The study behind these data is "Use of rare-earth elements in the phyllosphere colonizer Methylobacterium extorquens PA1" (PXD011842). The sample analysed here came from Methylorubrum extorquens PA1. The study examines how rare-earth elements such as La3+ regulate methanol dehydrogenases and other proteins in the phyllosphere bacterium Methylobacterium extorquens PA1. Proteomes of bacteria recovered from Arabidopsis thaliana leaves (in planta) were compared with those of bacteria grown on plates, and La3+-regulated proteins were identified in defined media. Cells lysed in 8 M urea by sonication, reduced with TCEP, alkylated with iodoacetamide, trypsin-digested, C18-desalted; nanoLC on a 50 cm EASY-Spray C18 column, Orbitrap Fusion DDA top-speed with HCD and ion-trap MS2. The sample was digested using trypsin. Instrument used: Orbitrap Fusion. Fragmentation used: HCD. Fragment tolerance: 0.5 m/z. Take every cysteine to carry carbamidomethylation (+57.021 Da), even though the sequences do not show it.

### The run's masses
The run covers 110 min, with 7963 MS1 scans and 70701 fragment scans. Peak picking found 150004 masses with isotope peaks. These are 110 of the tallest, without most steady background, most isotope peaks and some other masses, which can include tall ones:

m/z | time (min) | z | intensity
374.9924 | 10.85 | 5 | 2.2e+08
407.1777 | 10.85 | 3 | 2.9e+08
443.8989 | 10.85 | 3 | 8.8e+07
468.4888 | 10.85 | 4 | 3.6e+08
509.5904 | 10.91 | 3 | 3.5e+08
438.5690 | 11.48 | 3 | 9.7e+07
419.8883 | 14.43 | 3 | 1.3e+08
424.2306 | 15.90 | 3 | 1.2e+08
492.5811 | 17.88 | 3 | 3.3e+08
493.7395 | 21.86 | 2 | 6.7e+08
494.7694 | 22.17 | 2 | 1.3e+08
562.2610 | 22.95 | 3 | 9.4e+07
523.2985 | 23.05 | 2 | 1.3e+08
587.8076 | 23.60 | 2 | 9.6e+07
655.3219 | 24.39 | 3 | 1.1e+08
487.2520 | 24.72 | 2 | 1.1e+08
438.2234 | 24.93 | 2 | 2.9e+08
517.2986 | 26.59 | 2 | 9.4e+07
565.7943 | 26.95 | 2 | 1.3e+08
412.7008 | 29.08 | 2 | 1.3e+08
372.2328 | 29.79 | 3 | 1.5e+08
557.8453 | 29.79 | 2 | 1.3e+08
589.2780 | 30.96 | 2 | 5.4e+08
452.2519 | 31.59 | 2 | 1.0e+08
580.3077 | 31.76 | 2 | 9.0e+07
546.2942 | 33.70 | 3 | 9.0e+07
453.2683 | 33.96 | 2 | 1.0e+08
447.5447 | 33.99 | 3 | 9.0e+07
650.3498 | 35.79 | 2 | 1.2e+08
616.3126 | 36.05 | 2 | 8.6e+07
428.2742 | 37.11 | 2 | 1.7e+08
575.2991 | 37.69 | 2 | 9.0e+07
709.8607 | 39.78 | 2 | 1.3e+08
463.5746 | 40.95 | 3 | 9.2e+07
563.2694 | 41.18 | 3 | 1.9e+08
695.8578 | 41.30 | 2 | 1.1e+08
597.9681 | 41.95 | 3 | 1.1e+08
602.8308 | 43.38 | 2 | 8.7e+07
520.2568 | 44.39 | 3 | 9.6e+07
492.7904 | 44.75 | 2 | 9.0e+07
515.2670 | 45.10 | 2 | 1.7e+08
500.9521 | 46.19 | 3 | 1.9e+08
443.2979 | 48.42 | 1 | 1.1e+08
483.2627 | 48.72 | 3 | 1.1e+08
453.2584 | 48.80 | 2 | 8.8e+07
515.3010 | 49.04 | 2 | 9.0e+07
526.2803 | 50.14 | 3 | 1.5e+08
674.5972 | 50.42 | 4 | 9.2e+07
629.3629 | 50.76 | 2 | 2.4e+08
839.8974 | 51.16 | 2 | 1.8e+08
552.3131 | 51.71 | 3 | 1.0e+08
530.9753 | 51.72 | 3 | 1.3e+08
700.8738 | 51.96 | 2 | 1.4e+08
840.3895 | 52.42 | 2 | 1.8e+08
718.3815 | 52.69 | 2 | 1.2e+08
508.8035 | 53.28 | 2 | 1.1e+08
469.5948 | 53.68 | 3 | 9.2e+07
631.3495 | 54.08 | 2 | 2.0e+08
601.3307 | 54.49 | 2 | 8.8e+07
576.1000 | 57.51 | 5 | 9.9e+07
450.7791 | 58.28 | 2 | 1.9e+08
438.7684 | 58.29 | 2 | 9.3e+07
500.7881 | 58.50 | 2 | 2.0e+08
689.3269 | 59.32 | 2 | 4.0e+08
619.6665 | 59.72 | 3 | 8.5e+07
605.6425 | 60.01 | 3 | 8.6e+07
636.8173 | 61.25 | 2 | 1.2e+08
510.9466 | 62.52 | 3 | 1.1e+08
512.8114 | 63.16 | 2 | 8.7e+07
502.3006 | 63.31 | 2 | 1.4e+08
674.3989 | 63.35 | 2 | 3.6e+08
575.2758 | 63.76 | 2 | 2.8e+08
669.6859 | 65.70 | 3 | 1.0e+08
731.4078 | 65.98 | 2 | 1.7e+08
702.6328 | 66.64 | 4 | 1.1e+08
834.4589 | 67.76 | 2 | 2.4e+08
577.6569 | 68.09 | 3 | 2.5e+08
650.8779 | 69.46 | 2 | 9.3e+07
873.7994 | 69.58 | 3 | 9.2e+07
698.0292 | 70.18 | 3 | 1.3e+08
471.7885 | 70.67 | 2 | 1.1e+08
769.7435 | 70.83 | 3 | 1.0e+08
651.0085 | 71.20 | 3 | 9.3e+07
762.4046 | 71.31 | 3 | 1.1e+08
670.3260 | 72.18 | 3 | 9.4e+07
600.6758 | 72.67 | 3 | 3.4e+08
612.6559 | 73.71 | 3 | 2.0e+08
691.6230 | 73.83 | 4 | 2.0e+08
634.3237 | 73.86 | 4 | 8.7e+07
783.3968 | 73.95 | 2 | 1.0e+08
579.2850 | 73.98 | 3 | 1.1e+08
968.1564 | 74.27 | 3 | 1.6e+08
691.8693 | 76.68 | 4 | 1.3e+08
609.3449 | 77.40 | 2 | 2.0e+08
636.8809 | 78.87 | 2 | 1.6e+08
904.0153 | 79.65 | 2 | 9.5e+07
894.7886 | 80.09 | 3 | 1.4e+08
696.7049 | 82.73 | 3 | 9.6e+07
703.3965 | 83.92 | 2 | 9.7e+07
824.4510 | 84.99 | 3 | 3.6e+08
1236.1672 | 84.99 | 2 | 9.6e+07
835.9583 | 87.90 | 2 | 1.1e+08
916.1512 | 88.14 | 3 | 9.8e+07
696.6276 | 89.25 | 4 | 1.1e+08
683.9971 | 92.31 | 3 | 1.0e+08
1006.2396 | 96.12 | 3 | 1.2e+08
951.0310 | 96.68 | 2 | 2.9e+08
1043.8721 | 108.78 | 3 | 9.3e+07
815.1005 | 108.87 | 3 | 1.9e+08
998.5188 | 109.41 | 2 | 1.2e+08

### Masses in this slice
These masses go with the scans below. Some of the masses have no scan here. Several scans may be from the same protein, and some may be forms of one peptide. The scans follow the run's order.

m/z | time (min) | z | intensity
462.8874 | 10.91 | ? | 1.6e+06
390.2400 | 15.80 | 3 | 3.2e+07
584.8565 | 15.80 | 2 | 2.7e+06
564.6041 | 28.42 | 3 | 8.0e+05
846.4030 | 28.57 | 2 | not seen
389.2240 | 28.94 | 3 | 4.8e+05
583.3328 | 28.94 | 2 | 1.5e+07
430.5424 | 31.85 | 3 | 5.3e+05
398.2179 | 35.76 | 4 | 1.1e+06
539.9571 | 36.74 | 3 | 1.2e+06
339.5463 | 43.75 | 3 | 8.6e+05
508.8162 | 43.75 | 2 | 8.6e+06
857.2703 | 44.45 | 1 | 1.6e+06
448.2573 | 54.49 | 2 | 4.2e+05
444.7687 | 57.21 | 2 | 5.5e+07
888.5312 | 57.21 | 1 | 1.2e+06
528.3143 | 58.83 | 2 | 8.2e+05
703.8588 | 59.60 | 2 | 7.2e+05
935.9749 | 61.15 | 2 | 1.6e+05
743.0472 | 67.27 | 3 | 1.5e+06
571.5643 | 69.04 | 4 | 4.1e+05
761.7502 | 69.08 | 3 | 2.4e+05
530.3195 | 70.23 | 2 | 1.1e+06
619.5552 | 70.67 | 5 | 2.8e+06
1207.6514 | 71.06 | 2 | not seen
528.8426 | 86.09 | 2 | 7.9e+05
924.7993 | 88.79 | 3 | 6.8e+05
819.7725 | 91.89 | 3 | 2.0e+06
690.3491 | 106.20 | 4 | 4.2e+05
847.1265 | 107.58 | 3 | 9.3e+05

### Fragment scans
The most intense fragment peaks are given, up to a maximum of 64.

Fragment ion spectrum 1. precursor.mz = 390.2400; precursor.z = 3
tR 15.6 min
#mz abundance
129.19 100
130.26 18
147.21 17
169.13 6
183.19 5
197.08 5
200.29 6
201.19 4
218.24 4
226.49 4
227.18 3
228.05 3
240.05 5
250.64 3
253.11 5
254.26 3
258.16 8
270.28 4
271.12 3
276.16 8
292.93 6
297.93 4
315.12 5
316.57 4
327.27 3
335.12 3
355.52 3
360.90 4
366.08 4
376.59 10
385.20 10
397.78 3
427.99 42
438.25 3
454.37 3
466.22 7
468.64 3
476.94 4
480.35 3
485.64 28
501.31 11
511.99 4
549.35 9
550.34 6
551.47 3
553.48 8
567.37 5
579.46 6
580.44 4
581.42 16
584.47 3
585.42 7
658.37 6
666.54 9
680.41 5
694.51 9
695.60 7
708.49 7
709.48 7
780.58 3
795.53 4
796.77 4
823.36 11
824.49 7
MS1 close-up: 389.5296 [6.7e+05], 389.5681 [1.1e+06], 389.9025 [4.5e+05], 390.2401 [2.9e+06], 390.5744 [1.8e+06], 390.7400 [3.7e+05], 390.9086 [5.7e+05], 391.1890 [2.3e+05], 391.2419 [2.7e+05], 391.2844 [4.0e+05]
Explained peaks: {"y(1)": 147.21, "y(2)": 276.16, "y(5)": 585.42, "y(7) 2+": 427.99, "y(8) 2+": 485.64, "y(9) 2+": 549.35, "b(2)": 200.29, "b(3)": 315.12, "b(5)": 584.47, "b(7)": 780.58, "y(1)-H2O": 129.19, "y(2)-H2O": 258.16}
Best candidate: AKDLRPVIEK (very high, 99%)
From: Large ribosomal subunit protein bL17 (rplQ, A9W4R4, Methylorubrum extorquens)

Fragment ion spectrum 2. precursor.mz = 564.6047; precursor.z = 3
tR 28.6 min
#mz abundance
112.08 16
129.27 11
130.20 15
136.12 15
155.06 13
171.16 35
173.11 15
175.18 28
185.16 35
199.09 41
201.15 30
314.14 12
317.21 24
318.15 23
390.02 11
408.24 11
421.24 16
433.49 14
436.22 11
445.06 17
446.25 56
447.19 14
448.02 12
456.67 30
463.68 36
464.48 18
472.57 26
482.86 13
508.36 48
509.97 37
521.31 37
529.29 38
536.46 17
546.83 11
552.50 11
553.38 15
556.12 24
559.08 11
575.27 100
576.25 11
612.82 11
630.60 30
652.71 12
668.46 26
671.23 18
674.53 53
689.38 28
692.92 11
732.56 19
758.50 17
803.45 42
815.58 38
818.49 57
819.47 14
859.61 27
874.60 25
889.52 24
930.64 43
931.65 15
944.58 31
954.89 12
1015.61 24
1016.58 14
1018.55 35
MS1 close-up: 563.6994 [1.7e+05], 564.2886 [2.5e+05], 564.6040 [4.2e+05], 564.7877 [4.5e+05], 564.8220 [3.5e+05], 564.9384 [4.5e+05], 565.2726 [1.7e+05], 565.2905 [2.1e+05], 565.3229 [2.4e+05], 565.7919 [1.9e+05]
Explained peaks: {"y(1)": 175.18, "y(3)": 317.21, "y(4)": 446.25, "y(5)": 575.27, "y(6)": 674.53, "y(7)": 803.45, "y(8)": 874.60, "b(7)": 689.38, "b(8)": 818.49, "b(9)": 889.52, "b(10)": 1018.55, "b(10) 2+": 509.97, "b(9)-H2O 2+": 436.22, "imm Y": 136.12, "y(4) 13C": 447.19, "y(5) 13C": 576.25, "b(8) 13C": 819.47}
Best candidate: YGRPGASEAEVEEAAR (very high, 99%)
From: Putative ABC transporter related, fused ATPase and transmembrane permease domains (TK0001_3513, A0A2N9ARY5, Methylorubrum extorquens)

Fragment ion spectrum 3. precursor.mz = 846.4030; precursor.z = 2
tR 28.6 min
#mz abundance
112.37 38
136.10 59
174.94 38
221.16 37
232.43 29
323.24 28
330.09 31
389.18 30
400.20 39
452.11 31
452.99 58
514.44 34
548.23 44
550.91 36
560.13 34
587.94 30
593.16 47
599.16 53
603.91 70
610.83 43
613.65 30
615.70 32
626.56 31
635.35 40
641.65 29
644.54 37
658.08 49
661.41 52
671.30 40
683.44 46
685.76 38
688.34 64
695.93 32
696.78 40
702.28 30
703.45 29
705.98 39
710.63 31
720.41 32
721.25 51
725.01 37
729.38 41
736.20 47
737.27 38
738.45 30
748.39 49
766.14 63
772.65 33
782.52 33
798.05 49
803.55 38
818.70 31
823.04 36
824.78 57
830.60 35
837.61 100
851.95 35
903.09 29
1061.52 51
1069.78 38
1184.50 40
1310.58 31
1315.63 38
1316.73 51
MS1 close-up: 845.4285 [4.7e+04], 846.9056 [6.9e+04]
Explained peaks: {"y(1)": 174.94, "y(7)": 803.55, "y(13)": 1315.63, "b(2)": 221.16, "b(7)-H2O": 671.30, "p-H2O 2+": 837.61}
Best candidate: YGRPGASEAEVEEAAR (high, 90%)
From: Putative ABC transporter related, fused ATPase and transmembrane permease domains (TK0001_3513, A0A2N9ARY5, Methylorubrum extorquens)

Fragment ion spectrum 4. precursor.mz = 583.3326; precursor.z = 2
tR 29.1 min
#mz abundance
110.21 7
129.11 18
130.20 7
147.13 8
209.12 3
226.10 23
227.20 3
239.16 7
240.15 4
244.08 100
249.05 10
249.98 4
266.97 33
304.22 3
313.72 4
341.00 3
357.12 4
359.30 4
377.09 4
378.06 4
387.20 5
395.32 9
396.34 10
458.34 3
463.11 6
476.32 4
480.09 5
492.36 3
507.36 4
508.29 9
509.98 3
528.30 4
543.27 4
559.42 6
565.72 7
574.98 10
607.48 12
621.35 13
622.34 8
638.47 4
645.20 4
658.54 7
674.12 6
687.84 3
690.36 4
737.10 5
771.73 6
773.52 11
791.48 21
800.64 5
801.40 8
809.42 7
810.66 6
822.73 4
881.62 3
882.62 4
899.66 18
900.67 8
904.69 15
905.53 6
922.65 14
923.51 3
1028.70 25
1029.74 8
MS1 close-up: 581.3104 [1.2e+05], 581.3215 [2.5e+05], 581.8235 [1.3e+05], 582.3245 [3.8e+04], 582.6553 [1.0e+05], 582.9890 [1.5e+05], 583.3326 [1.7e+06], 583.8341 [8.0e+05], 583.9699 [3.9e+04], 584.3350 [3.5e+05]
Explained peaks: {"y(1)": 147.13, "y(2)": 244.08, "y(4)": 458.34, "y(5)": 559.42, "y(6)": 658.54, "y(7)": 771.73, "y(8)": 899.66, "y(9)": 1028.70, "b(2)": 266.97, "b(3)": 395.32, "b(4)": 508.29, "b(5)": 607.48, "b(7)": 809.42, "b(8)": 922.65, "y(1)-H2O": 129.11, "y(2)-H2O": 226.10, "y(8)-H2O": 881.62, "y(8)-NH3": 882.62, "b(2)-H2O": 249.05, "b(6)-H2O": 690.36, "b(7)-H2O": 791.48, "b(8)-H2O": 904.69, "a(2)": 239.16, "y(8) 13C": 900.67, "b(8) 13C": 923.51, "y(9) 13C": 1029.74}
Best candidate: HEQIVTTLPK (very high, 99%)
From: Large ribosomal subunit protein bL17 (rplQ, A9W4R4, Methylorubrum extorquens)

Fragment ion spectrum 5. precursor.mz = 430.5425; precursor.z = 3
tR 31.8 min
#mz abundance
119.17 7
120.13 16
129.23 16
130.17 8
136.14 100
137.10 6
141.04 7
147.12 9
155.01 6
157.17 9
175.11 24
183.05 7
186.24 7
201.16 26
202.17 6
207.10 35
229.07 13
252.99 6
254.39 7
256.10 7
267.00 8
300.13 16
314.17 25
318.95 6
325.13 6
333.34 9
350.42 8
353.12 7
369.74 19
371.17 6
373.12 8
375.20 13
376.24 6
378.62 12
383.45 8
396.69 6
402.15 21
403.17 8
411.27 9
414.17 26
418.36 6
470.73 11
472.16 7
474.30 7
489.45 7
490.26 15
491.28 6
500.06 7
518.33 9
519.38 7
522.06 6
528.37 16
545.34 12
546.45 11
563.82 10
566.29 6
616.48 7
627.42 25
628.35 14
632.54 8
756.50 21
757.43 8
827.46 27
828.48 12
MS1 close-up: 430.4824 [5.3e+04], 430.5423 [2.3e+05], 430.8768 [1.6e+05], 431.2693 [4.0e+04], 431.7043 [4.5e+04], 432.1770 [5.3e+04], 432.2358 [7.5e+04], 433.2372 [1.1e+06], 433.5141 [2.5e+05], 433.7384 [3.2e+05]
Explained peaks: {"y(1)": 175.11, "y(3)": 375.20, "y(4)": 490.26, "y(5)": 627.42, "y(5) 2+": 314.17, "y(6)": 756.50, "y(6) 2+": 378.62, "y(7)": 827.46, "y(7) 2+": 414.17, "y(8) 2+": 470.73, "y(9) 2+": 528.37, "y(10) 2+": 563.82, "y(1)-H2O": 157.17, "y(6)-H2O 2+": 369.74, "a(2)": 207.10, "imm Y": 136.14, "y(4) 13C": 491.28, "y(5) 13C": 628.35, "y(6) 13C": 757.43, "y(7) 13C": 828.48}
Best candidate: YADLAEHDLSR (very high, 99%)
From: AMP-binding protein (KEC54_01480, A0AAX3WIE2, Methylorubrum extorquens)

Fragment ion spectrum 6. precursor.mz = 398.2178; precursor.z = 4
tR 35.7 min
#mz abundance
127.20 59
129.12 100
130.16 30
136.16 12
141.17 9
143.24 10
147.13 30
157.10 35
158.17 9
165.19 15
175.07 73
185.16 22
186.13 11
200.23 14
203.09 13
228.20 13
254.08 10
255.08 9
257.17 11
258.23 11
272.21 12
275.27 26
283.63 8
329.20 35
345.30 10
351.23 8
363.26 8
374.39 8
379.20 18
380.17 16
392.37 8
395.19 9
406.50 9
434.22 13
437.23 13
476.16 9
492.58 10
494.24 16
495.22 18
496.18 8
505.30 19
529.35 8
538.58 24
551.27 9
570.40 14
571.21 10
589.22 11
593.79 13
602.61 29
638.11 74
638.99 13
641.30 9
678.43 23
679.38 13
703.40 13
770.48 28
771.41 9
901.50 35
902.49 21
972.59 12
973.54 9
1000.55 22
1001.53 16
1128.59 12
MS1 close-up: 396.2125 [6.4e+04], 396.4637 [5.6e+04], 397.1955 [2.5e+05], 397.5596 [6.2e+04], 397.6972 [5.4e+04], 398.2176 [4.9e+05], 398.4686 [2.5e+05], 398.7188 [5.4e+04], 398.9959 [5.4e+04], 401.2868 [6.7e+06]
Explained peaks: {"y(1)": 147.13, "y(2)": 275.27, "y(3)": 374.39, "y(4)": 505.30, "y(9) 2+": 538.58, "y(10) 2+": 602.61, "y(11) 2+": 638.11, "y(12) 2+": 703.40, "b(2)": 185.16, "y(1)-H2O": 129.12, "y(2)-H2O": 257.17, "a(2)": 157.10}
Best candidate: LAMAQIRDADMVKK (very high, 98%)
From: Large ribosomal subunit protein bL17 (rplQ, A9W4R4, Methylorubrum extorquens)

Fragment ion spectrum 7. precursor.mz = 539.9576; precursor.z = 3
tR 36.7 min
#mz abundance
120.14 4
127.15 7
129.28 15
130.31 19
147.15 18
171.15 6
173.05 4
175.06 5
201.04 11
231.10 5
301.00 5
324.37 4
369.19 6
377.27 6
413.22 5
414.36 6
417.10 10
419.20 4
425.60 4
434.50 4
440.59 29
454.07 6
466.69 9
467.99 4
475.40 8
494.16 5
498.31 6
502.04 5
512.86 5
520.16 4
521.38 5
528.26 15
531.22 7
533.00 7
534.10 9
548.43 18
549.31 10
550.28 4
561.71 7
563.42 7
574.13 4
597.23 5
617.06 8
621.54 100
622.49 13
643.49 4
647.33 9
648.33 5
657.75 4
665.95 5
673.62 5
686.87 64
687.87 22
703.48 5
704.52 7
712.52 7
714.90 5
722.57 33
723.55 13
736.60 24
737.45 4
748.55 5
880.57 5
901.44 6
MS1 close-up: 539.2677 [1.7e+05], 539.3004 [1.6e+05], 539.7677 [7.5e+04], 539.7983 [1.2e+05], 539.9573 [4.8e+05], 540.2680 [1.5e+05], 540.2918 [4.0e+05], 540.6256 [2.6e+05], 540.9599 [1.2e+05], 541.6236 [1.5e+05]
Explained peaks: {"y(1)": 147.15, "y(3)": 377.27, "y(5)": 563.42, "b(9) 2+": 528.26, "b(11) 2+": 621.54, "b(12) 2+": 686.87, "b(13) 2+": 736.60, "y(13)-H2O 2+": 722.57, "a(1) or y(1)-H2O": 129.28, "p-H2O 3+": 534.10}
Best candidate: RLAMAQIRDADMVK (high, 90%)
From: Large ribosomal subunit protein bL17 (rplQ, A9W4R4, Methylorubrum extorquens)

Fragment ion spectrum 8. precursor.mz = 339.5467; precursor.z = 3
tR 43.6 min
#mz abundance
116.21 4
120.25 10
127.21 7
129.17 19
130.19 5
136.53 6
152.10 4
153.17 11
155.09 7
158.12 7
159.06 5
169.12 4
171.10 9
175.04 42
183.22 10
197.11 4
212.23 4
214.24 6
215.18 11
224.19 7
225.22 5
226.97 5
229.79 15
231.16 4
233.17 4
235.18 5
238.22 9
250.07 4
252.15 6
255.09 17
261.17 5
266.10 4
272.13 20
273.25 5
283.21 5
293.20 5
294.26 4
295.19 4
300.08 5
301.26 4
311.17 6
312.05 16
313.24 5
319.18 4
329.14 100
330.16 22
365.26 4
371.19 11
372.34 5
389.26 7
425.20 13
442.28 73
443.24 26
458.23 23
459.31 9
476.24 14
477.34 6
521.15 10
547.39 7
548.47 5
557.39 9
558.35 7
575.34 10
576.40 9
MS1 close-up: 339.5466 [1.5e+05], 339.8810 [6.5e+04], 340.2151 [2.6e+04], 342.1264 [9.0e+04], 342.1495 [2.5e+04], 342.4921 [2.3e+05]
Explained peaks: {"y(1)": 175.04, "y(2)": 272.13, "y(3)": 329.14, "y(4)": 442.28, "b(3)": 389.26, "b(4)": 476.24, "b(5)": 575.34, "y(2)-NH3": 255.09, "y(3)-H2O": 311.17, "y(4)-NH3": 425.20, "b(3)-H2O": 371.19, "b(4)-H2O": 458.23, "b(4)-H2O 2+": 229.79, "y(4) 13C": 443.24, "b(4)-H2O 13C": 459.31, "b(4) 13C": 477.34}
Best candidate: KLFSVLGPR (very high, 99%)
From: Large ribosomal subunit protein bL17 (rplQ, A9W4R4, Methylorubrum extorquens)

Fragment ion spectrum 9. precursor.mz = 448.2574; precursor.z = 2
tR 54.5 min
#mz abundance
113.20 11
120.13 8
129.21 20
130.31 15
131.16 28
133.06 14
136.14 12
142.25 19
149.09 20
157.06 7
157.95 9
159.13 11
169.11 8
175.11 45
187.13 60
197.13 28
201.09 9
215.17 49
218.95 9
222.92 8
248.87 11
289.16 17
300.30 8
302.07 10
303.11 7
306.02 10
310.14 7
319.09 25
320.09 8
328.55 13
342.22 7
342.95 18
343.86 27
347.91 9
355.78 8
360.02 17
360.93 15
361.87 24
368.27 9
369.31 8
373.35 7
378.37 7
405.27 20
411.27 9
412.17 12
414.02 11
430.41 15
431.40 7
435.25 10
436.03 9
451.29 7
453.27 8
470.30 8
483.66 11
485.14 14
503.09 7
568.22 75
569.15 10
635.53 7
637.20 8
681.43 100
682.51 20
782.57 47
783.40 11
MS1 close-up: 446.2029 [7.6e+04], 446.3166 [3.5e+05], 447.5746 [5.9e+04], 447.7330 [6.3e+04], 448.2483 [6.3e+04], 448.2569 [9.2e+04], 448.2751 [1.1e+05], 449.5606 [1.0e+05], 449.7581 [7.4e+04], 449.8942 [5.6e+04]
Explained peaks: {"y(1)": 175.11, "y(3)": 405.27, "y(4)": 568.22, "y(5)": 681.43, "y(6)": 782.57, "b(2)": 215.17, "y(1)-H2O": 157.06, "y(2)-NH3": 289.16, "b(2)-H2O": 197.13, "b(3)-H2O": 310.14, "a(2)": 187.13, "a(3)": 300.30, "imm Y": 136.14, "y(4) 13C": 569.15, "y(5) 13C": 682.51, "y(6) 13C": 783.40}
Best candidate: ITLYVMR (very high, 99%)
From: Pyrimidine 5'-nucleotidase (BK022_18325, A0A1S1P3B2, Methylorubrum extorquens)

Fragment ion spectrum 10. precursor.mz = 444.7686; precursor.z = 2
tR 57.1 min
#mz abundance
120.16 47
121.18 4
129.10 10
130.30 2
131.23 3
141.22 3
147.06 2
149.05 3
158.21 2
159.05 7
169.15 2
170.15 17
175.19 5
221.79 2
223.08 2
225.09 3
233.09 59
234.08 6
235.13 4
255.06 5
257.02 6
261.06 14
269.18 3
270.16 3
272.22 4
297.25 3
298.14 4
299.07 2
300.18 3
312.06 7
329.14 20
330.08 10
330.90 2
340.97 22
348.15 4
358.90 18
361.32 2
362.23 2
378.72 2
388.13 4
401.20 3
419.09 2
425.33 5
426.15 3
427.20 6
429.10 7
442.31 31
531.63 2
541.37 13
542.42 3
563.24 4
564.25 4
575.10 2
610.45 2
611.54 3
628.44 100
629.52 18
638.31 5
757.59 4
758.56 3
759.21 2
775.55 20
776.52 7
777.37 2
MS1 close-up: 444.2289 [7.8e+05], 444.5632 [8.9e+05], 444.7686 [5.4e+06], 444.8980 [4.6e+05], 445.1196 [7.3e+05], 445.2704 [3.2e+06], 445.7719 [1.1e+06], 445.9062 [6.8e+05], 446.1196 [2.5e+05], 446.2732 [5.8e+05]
Against scan 8, this peptide measures about 128.10 Da lighter. Recurring here: that scan's y(1), y(2), y(3) and y(4). Moved by the same mass: that scan's b(3) to 261.06 (b(2) here), b(4) to 348.15 (b(3) here).
Explained peaks: {"y(1)": 175.19, "y(2)": 272.22, "y(3)": 329.14, "y(4)": 442.31, "y(5)": 541.37, "y(6)": 628.44, "y(7)": 775.55, "b(2)": 261.06, "b(3)": 348.15, "y(1)-NH3": 158.21, "y(4)-NH3": 425.33, "a(2)": 233.09, "imm F": 120.16, "y(6) 13C": 629.52, "y(7) 13C": 776.52}
Best candidate: LFSVLGPR (very high, 99%)
From: Large ribosomal subunit protein bL17 (rplQ, A9W4R4, Methylorubrum extorquens)

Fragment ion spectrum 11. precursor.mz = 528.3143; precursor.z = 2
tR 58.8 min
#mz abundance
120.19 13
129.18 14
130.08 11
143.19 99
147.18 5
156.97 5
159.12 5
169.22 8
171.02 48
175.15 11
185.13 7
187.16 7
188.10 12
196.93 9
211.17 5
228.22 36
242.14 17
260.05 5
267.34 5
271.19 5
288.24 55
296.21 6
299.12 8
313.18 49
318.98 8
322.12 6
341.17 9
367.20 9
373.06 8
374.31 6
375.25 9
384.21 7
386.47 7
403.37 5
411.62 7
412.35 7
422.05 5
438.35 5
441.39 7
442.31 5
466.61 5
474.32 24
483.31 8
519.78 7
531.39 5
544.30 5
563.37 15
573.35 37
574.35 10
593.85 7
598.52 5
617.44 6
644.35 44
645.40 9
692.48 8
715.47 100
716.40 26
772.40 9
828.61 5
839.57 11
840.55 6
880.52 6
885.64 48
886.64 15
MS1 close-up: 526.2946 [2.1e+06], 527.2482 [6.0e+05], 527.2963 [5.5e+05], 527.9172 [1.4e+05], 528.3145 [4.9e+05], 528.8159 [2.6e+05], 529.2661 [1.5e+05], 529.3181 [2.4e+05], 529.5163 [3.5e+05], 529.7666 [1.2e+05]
Explained peaks: {"y(1)": 175.15, "y(2)": 288.24, "y(3)": 403.37, "y(4)": 474.32, "y(5)": 573.35, "y(6)": 644.35, "y(7)": 715.47, "y(8)": 828.61, "y(9)": 885.64, "b(2)": 171.02, "b(3)": 228.22, "b(4)": 341.17, "b(5)": 412.35, "b(6)": 483.31, "y(2)-NH3": 271.19, "a(2)": 143.19, "y(5) 13C": 574.35, "y(6) 13C": 645.40, "y(7) 13C": 716.40, "y(9) 13C": 886.64}
Best candidate: AVGIAAVADLR (very high, 99%)
From: N-(5'-phosphoribosyl)anthranilate isomerase (trpF, B7L1H5, Methylorubrum extorquens)

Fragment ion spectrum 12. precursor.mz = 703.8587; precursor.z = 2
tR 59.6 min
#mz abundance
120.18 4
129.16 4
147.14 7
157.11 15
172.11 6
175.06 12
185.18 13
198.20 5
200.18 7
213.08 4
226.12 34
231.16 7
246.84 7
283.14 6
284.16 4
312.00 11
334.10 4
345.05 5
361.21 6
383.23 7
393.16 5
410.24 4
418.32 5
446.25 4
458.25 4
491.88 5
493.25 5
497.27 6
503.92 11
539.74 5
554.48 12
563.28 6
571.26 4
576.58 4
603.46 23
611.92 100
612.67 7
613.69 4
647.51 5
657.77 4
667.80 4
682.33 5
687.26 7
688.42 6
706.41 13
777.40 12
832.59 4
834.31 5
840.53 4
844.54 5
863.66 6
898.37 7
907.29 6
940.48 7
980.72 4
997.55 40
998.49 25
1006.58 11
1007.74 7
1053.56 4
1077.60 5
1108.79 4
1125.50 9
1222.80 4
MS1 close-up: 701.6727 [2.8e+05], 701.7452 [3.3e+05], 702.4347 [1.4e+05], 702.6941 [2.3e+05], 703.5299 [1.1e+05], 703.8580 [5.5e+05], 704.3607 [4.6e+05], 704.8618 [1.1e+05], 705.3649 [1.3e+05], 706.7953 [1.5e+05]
Explained peaks: {"y(1)": 175.06, "y(3)": 361.21, "y(6)": 706.41, "y(7)": 777.40, "y(8)": 940.48, "y(9)": 997.55, "y(10)": 1125.50, "y(10) 2+": 563.28, "y(11) 2+": 611.92, "b(2)": 185.18, "b(4)": 410.24, "y(10)-H2O 2+": 554.48, "b(4)-NH3": 393.16, "a(2) or y(1)-H2O": 157.11, "y(9) 13C": 998.49}
Best candidate: ALPQGYATMLGER (very high, 99%)
From: Putative ABC transporter related, fused ATPase and transmembrane permease domains (TK0001_3513, A0A2N9ARY5, Methylorubrum extorquens)

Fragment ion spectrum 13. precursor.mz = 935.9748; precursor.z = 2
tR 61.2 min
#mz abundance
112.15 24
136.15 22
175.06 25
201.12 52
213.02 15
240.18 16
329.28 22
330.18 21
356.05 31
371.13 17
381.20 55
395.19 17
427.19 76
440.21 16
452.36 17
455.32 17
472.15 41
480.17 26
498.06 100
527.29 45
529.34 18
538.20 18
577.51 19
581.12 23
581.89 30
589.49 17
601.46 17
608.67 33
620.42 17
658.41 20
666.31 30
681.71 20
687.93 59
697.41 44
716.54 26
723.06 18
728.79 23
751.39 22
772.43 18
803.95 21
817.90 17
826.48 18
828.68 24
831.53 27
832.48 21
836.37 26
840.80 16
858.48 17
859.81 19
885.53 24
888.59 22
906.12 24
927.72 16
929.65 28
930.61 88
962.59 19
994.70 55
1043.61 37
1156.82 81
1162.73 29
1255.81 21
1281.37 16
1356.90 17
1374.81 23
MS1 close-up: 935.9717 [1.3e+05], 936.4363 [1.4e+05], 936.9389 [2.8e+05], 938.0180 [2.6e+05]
Explained peaks: {"y(1)": 175.06, "y(4)": 472.15, "y(5)": 601.46, "y(6)": 716.54, "y(7)": 831.53, "y(8)": 930.61, "y(9)": 1043.61, "y(10)": 1156.82, "y(11)": 1255.81, "y(12)": 1356.90, "y(15) 2+": 836.37, "b(2)": 201.12, "b(3)": 329.28, "b(8)": 828.68, "y(4)-NH3": 455.32, "b(7)-H2O": 697.41}
Best candidate: AEQGETVLIVDDEPTVR (very high, 99%)
From: histidine kinase (TK0001_1180, A0A2N9AKK6, Methylorubrum extorquens)

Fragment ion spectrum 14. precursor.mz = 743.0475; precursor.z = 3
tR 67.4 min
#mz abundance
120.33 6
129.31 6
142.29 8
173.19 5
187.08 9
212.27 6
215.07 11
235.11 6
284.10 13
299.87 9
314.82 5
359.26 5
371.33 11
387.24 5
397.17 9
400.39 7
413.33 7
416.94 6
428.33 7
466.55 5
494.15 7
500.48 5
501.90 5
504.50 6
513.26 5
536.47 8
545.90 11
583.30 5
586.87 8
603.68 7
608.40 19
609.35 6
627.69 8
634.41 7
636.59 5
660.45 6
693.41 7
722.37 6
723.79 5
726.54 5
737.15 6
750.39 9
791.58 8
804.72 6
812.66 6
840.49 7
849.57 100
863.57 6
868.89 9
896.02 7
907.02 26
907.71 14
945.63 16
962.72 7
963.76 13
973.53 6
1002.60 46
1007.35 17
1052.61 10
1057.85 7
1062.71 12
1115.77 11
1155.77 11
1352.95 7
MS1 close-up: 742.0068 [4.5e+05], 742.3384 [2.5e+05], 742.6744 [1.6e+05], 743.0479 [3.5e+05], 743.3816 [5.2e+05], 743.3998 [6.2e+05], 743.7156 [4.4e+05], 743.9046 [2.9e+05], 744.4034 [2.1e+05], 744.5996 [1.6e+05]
Explained peaks: {"y(6)": 660.45, "y(10) 2+": 545.90, "y(13) 2+": 750.39, "y(15) 2+": 849.57, "y(16) 2+": 907.02, "y(17) 2+": 963.76, "y(18) 2+": 1007.35, "y(19) 2+": 1057.85, "b(2)": 215.07, "y(15)-H2O 2+": 840.49, "b(3)-H2O": 284.10, "b(4)-H2O": 397.17, "a(2)": 187.08, "a(4)": 387.24, "b(16)-NH3 2+ or b(16)-H2O 2+": 868.89, "p-H2O 3+": 737.15}
Best candidate: LTSLDPTFFDKSQSGEIVSR (very high, 99%)
From: Putative ABC transporter related, fused ATPase and transmembrane permease domains (TK0001_3513, A0A2N9ARY5, Methylorubrum extorquens)

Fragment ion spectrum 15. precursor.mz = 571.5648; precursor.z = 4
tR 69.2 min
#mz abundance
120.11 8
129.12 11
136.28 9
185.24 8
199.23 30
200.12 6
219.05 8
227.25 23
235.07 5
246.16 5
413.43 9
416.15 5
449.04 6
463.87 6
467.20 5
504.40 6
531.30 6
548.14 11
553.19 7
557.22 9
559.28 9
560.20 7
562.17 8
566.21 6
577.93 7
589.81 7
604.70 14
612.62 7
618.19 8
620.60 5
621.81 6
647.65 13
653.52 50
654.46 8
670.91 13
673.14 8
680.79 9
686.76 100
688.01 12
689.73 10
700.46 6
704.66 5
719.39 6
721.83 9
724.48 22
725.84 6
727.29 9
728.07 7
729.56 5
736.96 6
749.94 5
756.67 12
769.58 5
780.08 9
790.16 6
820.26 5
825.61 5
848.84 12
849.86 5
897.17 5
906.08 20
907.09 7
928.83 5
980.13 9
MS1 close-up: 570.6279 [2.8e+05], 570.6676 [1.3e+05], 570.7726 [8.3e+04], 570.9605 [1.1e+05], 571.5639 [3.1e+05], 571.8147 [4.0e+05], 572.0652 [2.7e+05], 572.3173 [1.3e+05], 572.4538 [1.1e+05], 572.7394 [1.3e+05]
Explained peaks: {"y(2)": 246.16, "y(5)": 559.28, "y(7) 2+": 413.43, "y(10) 2+": 557.22, "y(13) 2+": 727.29, "y(16) 2+": 848.84, "y(17) 2+": 906.08, "y(18) 3+": 653.52, "y(19) 3+": 686.76, "b(2)": 227.25, "a(2)": 199.23, "b(17) 3+ or y(17) 3+": 604.70, "imm F": 120.11}
Best candidate: ILVFDGGKIVEEGTHESLLAR (very high, 99%)
From: Putative ABC transporter related, fused ATPase and transmembrane permease domains (TK0001_3513, A0A2N9ARY5, Methylorubrum extorquens)

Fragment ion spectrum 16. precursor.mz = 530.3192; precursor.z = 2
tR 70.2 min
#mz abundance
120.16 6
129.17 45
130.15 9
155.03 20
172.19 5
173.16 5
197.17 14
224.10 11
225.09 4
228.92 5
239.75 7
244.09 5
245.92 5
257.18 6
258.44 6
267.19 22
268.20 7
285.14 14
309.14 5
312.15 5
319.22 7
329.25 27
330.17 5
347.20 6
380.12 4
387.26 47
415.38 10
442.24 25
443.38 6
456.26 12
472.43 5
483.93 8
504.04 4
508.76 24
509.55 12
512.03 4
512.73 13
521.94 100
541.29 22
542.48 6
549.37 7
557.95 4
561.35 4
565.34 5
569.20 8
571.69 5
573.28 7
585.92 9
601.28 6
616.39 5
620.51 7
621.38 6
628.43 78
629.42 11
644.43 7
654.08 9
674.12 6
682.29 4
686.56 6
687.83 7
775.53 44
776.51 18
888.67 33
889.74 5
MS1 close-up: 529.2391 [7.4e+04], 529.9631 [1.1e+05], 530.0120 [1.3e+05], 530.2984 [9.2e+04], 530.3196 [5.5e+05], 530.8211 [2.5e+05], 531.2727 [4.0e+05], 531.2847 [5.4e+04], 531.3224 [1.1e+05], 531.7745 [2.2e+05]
Against scan 10, the neutral mass is about 171.10 Da heavier. Shared peaks include that scan's y(3), y(4), y(5), y(6) and y(7).
Explained peaks: {"y(3)": 329.25, "y(4)": 442.24, "y(5)": 541.29, "y(6)": 628.43, "y(7)": 775.53, "y(8)": 888.67, "b(1)": 172.19, "b(2)": 285.14, "y(3)-NH3": 312.15, "b(2)-H2O": 267.19, "b(3)-NH3": 415.38, "a(2)": 257.18, "imm F": 120.16, "y(4) 13C": 443.38, "y(5) 13C": 542.48, "y(6) 13C": 629.42, "y(7) 13C": 776.51, "y(8) 13C": 889.74}
Best candidate: [+43.0058]-KLFSVLGPR (moderate, 80%) or K[+43.0058]LFSVLGPR (very low, 5%) or another sequence or form (very low, 15%)
Positional isomers that this scan does not fully resolve.
From: Large ribosomal subunit protein bL17 (rplQ, A9W4R4, Methylorubrum extorquens)

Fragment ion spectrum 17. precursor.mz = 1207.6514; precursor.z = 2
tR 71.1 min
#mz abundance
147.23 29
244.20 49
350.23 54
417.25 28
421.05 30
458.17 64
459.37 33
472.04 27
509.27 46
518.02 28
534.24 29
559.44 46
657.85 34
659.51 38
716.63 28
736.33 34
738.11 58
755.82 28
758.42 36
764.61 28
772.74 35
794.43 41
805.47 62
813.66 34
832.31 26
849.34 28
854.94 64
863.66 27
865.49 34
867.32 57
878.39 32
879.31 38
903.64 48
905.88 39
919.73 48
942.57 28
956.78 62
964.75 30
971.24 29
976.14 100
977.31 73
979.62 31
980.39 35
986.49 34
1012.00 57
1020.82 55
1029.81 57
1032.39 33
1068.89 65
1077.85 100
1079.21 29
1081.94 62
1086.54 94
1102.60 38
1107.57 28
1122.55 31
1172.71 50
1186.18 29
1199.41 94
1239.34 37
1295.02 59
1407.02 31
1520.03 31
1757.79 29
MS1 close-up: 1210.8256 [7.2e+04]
Relative to scan 4, the neutral mass is about 1248.64 Da heavier. Recurring here: scan 4's y(1), y(2), y(4) and y(5).
Explained peaks: {"y(1)": 147.23, "y(2)": 244.20, "y(4)": 458.17, "y(5)": 559.44, "y(12)": 1407.02, "y(13)": 1520.03, "b(3)": 350.23, "b(4)": 421.05, "b(19) 2+": 1029.81, "b(5)-NH3": 518.02, "b(7)-NH3": 736.33, "b(9)-NH3": 878.39}
Best candidate: AMFANMSAALIKHEQIVTTLPK (very high, 99%)
From: Large ribosomal subunit protein bL17 (rplQ, A9W4R4, Methylorubrum extorquens)

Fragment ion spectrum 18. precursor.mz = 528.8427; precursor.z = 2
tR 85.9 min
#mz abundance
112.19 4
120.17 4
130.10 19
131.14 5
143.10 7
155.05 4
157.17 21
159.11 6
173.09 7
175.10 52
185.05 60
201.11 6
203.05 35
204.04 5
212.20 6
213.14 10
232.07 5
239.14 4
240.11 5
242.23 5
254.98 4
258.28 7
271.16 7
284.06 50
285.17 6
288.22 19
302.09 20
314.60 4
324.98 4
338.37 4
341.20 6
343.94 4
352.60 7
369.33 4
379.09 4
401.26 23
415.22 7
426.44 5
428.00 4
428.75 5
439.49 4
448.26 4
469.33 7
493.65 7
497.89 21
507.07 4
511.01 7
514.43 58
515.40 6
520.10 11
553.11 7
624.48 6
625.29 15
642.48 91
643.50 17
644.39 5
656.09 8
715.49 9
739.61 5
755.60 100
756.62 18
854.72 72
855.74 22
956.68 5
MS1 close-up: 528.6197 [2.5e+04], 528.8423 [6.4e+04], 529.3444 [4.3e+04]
Explained peaks: {"y(2)": 288.22, "y(3)": 401.26, "y(4)": 514.43, "y(5)": 642.48, "y(6)": 755.60, "y(7)": 854.72, "b(2)": 203.05, "b(3)": 302.09, "b(4)": 415.22, "y(1)-H2O": 157.17, "y(2)-NH3": 271.16, "y(5)-NH3": 625.29, "b(2)-H2O": 185.05, "b(3)-H2O": 284.06, "y(1) or a(2)": 175.10, "p-H2O 2+": 520.10, "y(5) 13C": 643.50, "y(6) 13C": 756.62, "y(7) 13C": 855.74}
Best candidate: TTVLQLLLR (very high, 99%)
From: Putative ABC transporter related, fused ATPase and transmembrane permease domains (TK0001_3513, A0A2N9ARY5, Methylorubrum extorquens)

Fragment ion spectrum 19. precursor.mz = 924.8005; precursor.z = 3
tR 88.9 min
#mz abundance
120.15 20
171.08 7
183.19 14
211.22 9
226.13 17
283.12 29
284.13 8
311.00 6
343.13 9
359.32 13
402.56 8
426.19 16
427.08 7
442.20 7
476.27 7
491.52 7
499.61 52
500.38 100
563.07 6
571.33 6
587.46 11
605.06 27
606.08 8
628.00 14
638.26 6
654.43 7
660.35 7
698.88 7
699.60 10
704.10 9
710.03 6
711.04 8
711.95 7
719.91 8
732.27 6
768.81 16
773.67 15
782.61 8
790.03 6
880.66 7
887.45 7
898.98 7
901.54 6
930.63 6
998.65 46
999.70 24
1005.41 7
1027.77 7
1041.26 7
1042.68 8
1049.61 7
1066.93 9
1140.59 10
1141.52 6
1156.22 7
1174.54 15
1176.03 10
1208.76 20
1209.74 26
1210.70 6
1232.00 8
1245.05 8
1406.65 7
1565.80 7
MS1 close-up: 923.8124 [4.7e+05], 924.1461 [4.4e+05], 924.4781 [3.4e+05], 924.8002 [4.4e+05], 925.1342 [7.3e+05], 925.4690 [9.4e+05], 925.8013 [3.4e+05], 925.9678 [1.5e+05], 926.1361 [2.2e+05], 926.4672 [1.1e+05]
Explained peaks: {"y(3)": 359.32, "y(5)": 587.46, "y(8)": 901.54, "y(9)": 998.65, "y(9) 2+": 499.61, "y(11)": 1208.76, "y(11) 2+": 605.06, "y(12) 2+": 654.43, "y(22) 2+": 1174.54, "y(23) 2+": 1232.00, "b(3)": 426.19, "b(5)": 638.26, "imm F": 120.15, "y(9) 13C": 999.70}
Best candidate: FYDPDEGRVTIDGVPLPQADLDALR (high, 90%)
From: Putative ABC transporter related, fused ATPase and transmembrane permease domains (TK0001_3513, A0A2N9ARY5, Methylorubrum extorquens)

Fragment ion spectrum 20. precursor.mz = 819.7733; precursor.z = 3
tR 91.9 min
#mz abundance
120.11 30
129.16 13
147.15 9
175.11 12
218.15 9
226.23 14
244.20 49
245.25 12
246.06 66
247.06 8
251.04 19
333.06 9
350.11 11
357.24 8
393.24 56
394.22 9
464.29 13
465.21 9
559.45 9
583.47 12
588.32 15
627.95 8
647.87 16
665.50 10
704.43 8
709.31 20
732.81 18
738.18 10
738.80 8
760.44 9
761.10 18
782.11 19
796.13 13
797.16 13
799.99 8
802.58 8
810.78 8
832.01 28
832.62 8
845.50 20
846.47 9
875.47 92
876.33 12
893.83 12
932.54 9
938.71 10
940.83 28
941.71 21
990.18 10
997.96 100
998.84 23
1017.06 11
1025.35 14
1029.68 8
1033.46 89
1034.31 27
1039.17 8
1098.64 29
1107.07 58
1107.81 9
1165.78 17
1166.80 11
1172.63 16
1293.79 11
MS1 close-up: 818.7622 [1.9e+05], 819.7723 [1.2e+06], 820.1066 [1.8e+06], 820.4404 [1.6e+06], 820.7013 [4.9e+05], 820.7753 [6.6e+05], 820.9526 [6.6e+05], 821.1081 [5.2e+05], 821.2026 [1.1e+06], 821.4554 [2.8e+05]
Compared with scan 17, this peptide measures about 43.01 Da heavier. Recurring here: that scan's y(1), y(2) and y(5). Moved by the same mass: that scan's b(3) to 393.24, b(4) to 464.29.
Explained peaks: {"y(1)": 147.15, "y(2)": 244.20, "y(3)": 357.24, "y(5)": 559.45, "y(10)": 1165.78, "y(11)": 1293.79, "y(11) 2+": 647.87, "y(13) 2+": 760.44, "y(14) 2+": 796.13, "y(16) 2+": 875.47, "y(17) 2+": 940.83, "y(18) 2+": 997.96, "y(20) 2+": 1107.07, "y(21) 2+": 1172.63, "y(21) 3+": 782.11, "b(2)": 246.06, "b(3)": 393.24, "b(4)": 464.29, "b(6)": 709.31, "b(20) 2+": 1107.81, "y(1)-H2O": 129.16, "y(2)-H2O": 226.23, "a(2)": 218.15, "y(19) 2+ or b(10)-H2O": 1033.46, "imm F": 120.11, "b(3) 13C": 394.22, "y(10) 13C": 1166.80}
Best candidate: [+43.0058]-AMFANMSAALIKHEQIVTTLPK (high, 90%)
From: Large ribosomal subunit protein bL17 (rplQ, A9W4R4, Methylorubrum extorquens)

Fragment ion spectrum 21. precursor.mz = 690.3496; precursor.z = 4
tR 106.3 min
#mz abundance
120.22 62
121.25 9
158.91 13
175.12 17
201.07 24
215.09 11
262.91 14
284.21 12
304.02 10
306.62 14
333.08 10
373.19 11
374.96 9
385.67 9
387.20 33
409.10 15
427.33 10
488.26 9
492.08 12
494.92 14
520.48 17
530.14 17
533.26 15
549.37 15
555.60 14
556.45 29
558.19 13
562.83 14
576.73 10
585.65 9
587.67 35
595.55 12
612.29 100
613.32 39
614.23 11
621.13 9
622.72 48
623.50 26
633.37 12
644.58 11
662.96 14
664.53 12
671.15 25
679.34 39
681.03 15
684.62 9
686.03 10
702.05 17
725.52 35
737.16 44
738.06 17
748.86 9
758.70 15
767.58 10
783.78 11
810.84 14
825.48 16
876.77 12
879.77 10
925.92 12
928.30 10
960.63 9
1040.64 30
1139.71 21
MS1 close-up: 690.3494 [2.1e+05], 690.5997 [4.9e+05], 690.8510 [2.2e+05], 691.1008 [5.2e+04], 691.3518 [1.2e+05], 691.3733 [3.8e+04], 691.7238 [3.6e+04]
Explained peaks: {"y(1)": 175.12, "y(3)": 387.20, "y(5)": 612.29, "y(6)": 725.52, "y(10) 2+": 587.67, "y(11) 2+": 622.72, "y(12) 2+": 679.34, "y(13) 2+": 737.16, "y(14) 2+": 810.84, "b(3)": 284.21, "b(9)": 1040.64, "b(10)": 1139.71, "p-H2O 4+": 686.03, "imm F": 120.22, "y(5) 13C": 613.32}
Best candidate: LGILDHFEDVFDIADADFIPKPDR (very high, 99%)
From: Pyrimidine 5'-nucleotidase (BK022_18325, A0A1S1P3B2, Methylorubrum extorquens)

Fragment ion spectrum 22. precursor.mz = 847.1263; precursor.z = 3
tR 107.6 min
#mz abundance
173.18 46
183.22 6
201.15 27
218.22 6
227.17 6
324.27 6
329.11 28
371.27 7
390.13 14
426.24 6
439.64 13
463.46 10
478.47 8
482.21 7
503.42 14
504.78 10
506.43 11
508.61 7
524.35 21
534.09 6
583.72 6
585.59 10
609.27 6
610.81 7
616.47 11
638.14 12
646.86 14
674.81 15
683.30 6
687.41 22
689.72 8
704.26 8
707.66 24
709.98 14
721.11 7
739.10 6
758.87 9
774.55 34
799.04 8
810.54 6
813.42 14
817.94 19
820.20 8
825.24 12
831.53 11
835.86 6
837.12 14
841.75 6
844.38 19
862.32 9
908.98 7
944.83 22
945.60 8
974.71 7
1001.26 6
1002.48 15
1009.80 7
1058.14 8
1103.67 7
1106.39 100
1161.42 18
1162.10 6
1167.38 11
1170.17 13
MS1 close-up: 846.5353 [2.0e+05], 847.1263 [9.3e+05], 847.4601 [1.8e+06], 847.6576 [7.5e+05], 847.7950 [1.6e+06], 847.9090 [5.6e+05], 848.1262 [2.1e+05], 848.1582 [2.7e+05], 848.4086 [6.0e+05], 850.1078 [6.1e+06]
Explained peaks: {"y(4)": 390.13, "y(5)": 503.42, "y(6)": 616.47, "y(7)": 687.41, "y(8)": 774.55, "y(10)": 974.71, "y(11)": 1103.67, "y(16) 2+": 844.38, "y(17) 2+": 908.98, "y(18) 2+": 944.83, "y(19) 2+": 1001.26, "y(21) 2+": 1106.39, "y(22) 2+": 1170.17, "b(2)": 201.15, "b(3)": 329.11, "b(4)": 426.24, "b(2)-H2O": 183.22, "b(13)-H2O 2+": 709.98, "a(2)": 173.18}
Best candidate: TVQPLIAEIDKEVEEASAILGASR (very high, 99%)
From: Sulfate transport system permease protein CysT (cysT, A0A1S1P1Z3, Methylorubrum extorquens)

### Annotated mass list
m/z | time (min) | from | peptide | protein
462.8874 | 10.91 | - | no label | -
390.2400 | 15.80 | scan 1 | AKDLRPVIEK | rplQ
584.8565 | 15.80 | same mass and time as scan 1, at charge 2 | AKDLRPVIEK | rplQ
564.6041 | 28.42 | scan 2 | YGRPGASEAEVEEAAR | Putative ABC transporter related, fused ATPase and transmembrane permease domains (A0A2N9ARY5)
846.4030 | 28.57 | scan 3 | YGRPGASEAEVEEAAR | Putative ABC transporter related, fused ATPase and transmembrane permease domains (A0A2N9ARY5)
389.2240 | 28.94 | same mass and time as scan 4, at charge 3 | HEQIVTTLPK | rplQ
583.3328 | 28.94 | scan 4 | HEQIVTTLPK | rplQ
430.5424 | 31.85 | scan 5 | YADLAEHDLSR | AMP-binding protein (A0AAX3WIE2)
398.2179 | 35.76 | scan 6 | LAMAQIRDADMVKK | rplQ
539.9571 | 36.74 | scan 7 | RLAMAQIRDADMVK | rplQ
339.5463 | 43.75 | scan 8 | KLFSVLGPR | rplQ
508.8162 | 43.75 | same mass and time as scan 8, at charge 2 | KLFSVLGPR | rplQ
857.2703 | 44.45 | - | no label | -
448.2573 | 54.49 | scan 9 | ITLYVMR | Pyrimidine 5'-nucleotidase (A0A1S1P3B2)
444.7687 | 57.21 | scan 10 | LFSVLGPR | rplQ
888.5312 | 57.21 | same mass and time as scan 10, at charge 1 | LFSVLGPR | rplQ
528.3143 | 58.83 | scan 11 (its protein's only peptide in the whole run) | AVGIAAVADLR | trpF (rests on one peptide)
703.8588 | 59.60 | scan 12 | ALPQGYATMLGER | Putative ABC transporter related, fused ATPase and transmembrane permease domains (A0A2N9ARY5)
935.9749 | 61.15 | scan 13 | AEQGETVLIVDDEPTVR | histidine kinase (A0A2N9AKK6)
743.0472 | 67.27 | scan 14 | LTSLDPTFFDKSQSGEIVSR | Putative ABC transporter related, fused ATPase and transmembrane permease domains (A0A2N9ARY5)
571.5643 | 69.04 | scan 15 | ILVFDGGKIVEEGTHESLLAR | Putative ABC transporter related, fused ATPase and transmembrane permease domains (A0A2N9ARY5)
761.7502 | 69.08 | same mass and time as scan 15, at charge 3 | ILVFDGGKIVEEGTHESLLAR | Putative ABC transporter related, fused ATPase and transmembrane permease domains (A0A2N9ARY5)
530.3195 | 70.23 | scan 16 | [+43.0058]-KLFSVLGPR (site uncertain) | rplQ
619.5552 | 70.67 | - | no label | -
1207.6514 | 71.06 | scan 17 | AMFANMSAALIKHEQIVTTLPK | rplQ
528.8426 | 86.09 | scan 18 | TTVLQLLLR | Putative ABC transporter related, fused ATPase and transmembrane permease domains (A0A2N9ARY5)
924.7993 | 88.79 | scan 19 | FYDPDEGRVTIDGVPLPQADLDALR | Putative ABC transporter related, fused ATPase and transmembrane permease domains (A0A2N9ARY5)
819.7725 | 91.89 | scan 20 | [+43.0058]-AMFANMSAALIKHEQIVTTLPK | rplQ
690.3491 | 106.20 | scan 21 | LGILDHFEDVFDIADADFIPKPDR | Pyrimidine 5'-nucleotidase (A0A1S1P3B2)
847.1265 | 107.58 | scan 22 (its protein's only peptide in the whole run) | TVQPLIAEIDKEVEEASAILGASR | cysT (rests on one peptide)

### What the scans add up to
- Scans 1, 4, 6, 7, 8, 10, 16, 17 and 20: 7 peptides of Large ribosomal subunit protein bL17 (rplQ, A9W4R4, Methylorubrum extorquens). These scans cover residues 19-50 and 64-86 of its 138 residues.
- Scans 2, 3, 12, 14, 15, 18 and 19: 6 peptides of Putative ABC transporter related, fused ATPase and transmembrane permease domains (TK0001_3513, A0A2N9ARY5, Methylorubrum extorquens). These scans cover residues 124-143, 403-436, 459-474, 484-496 and 567-587 of its 619 residues.
- Scans 9 and 21: 2 peptides of Pyrimidine 5'-nucleotidase (BK022_18325, A0A1S1P3B2, Methylorubrum extorquens). These scans cover residues 46-52 and 137-160 of its 248 residues.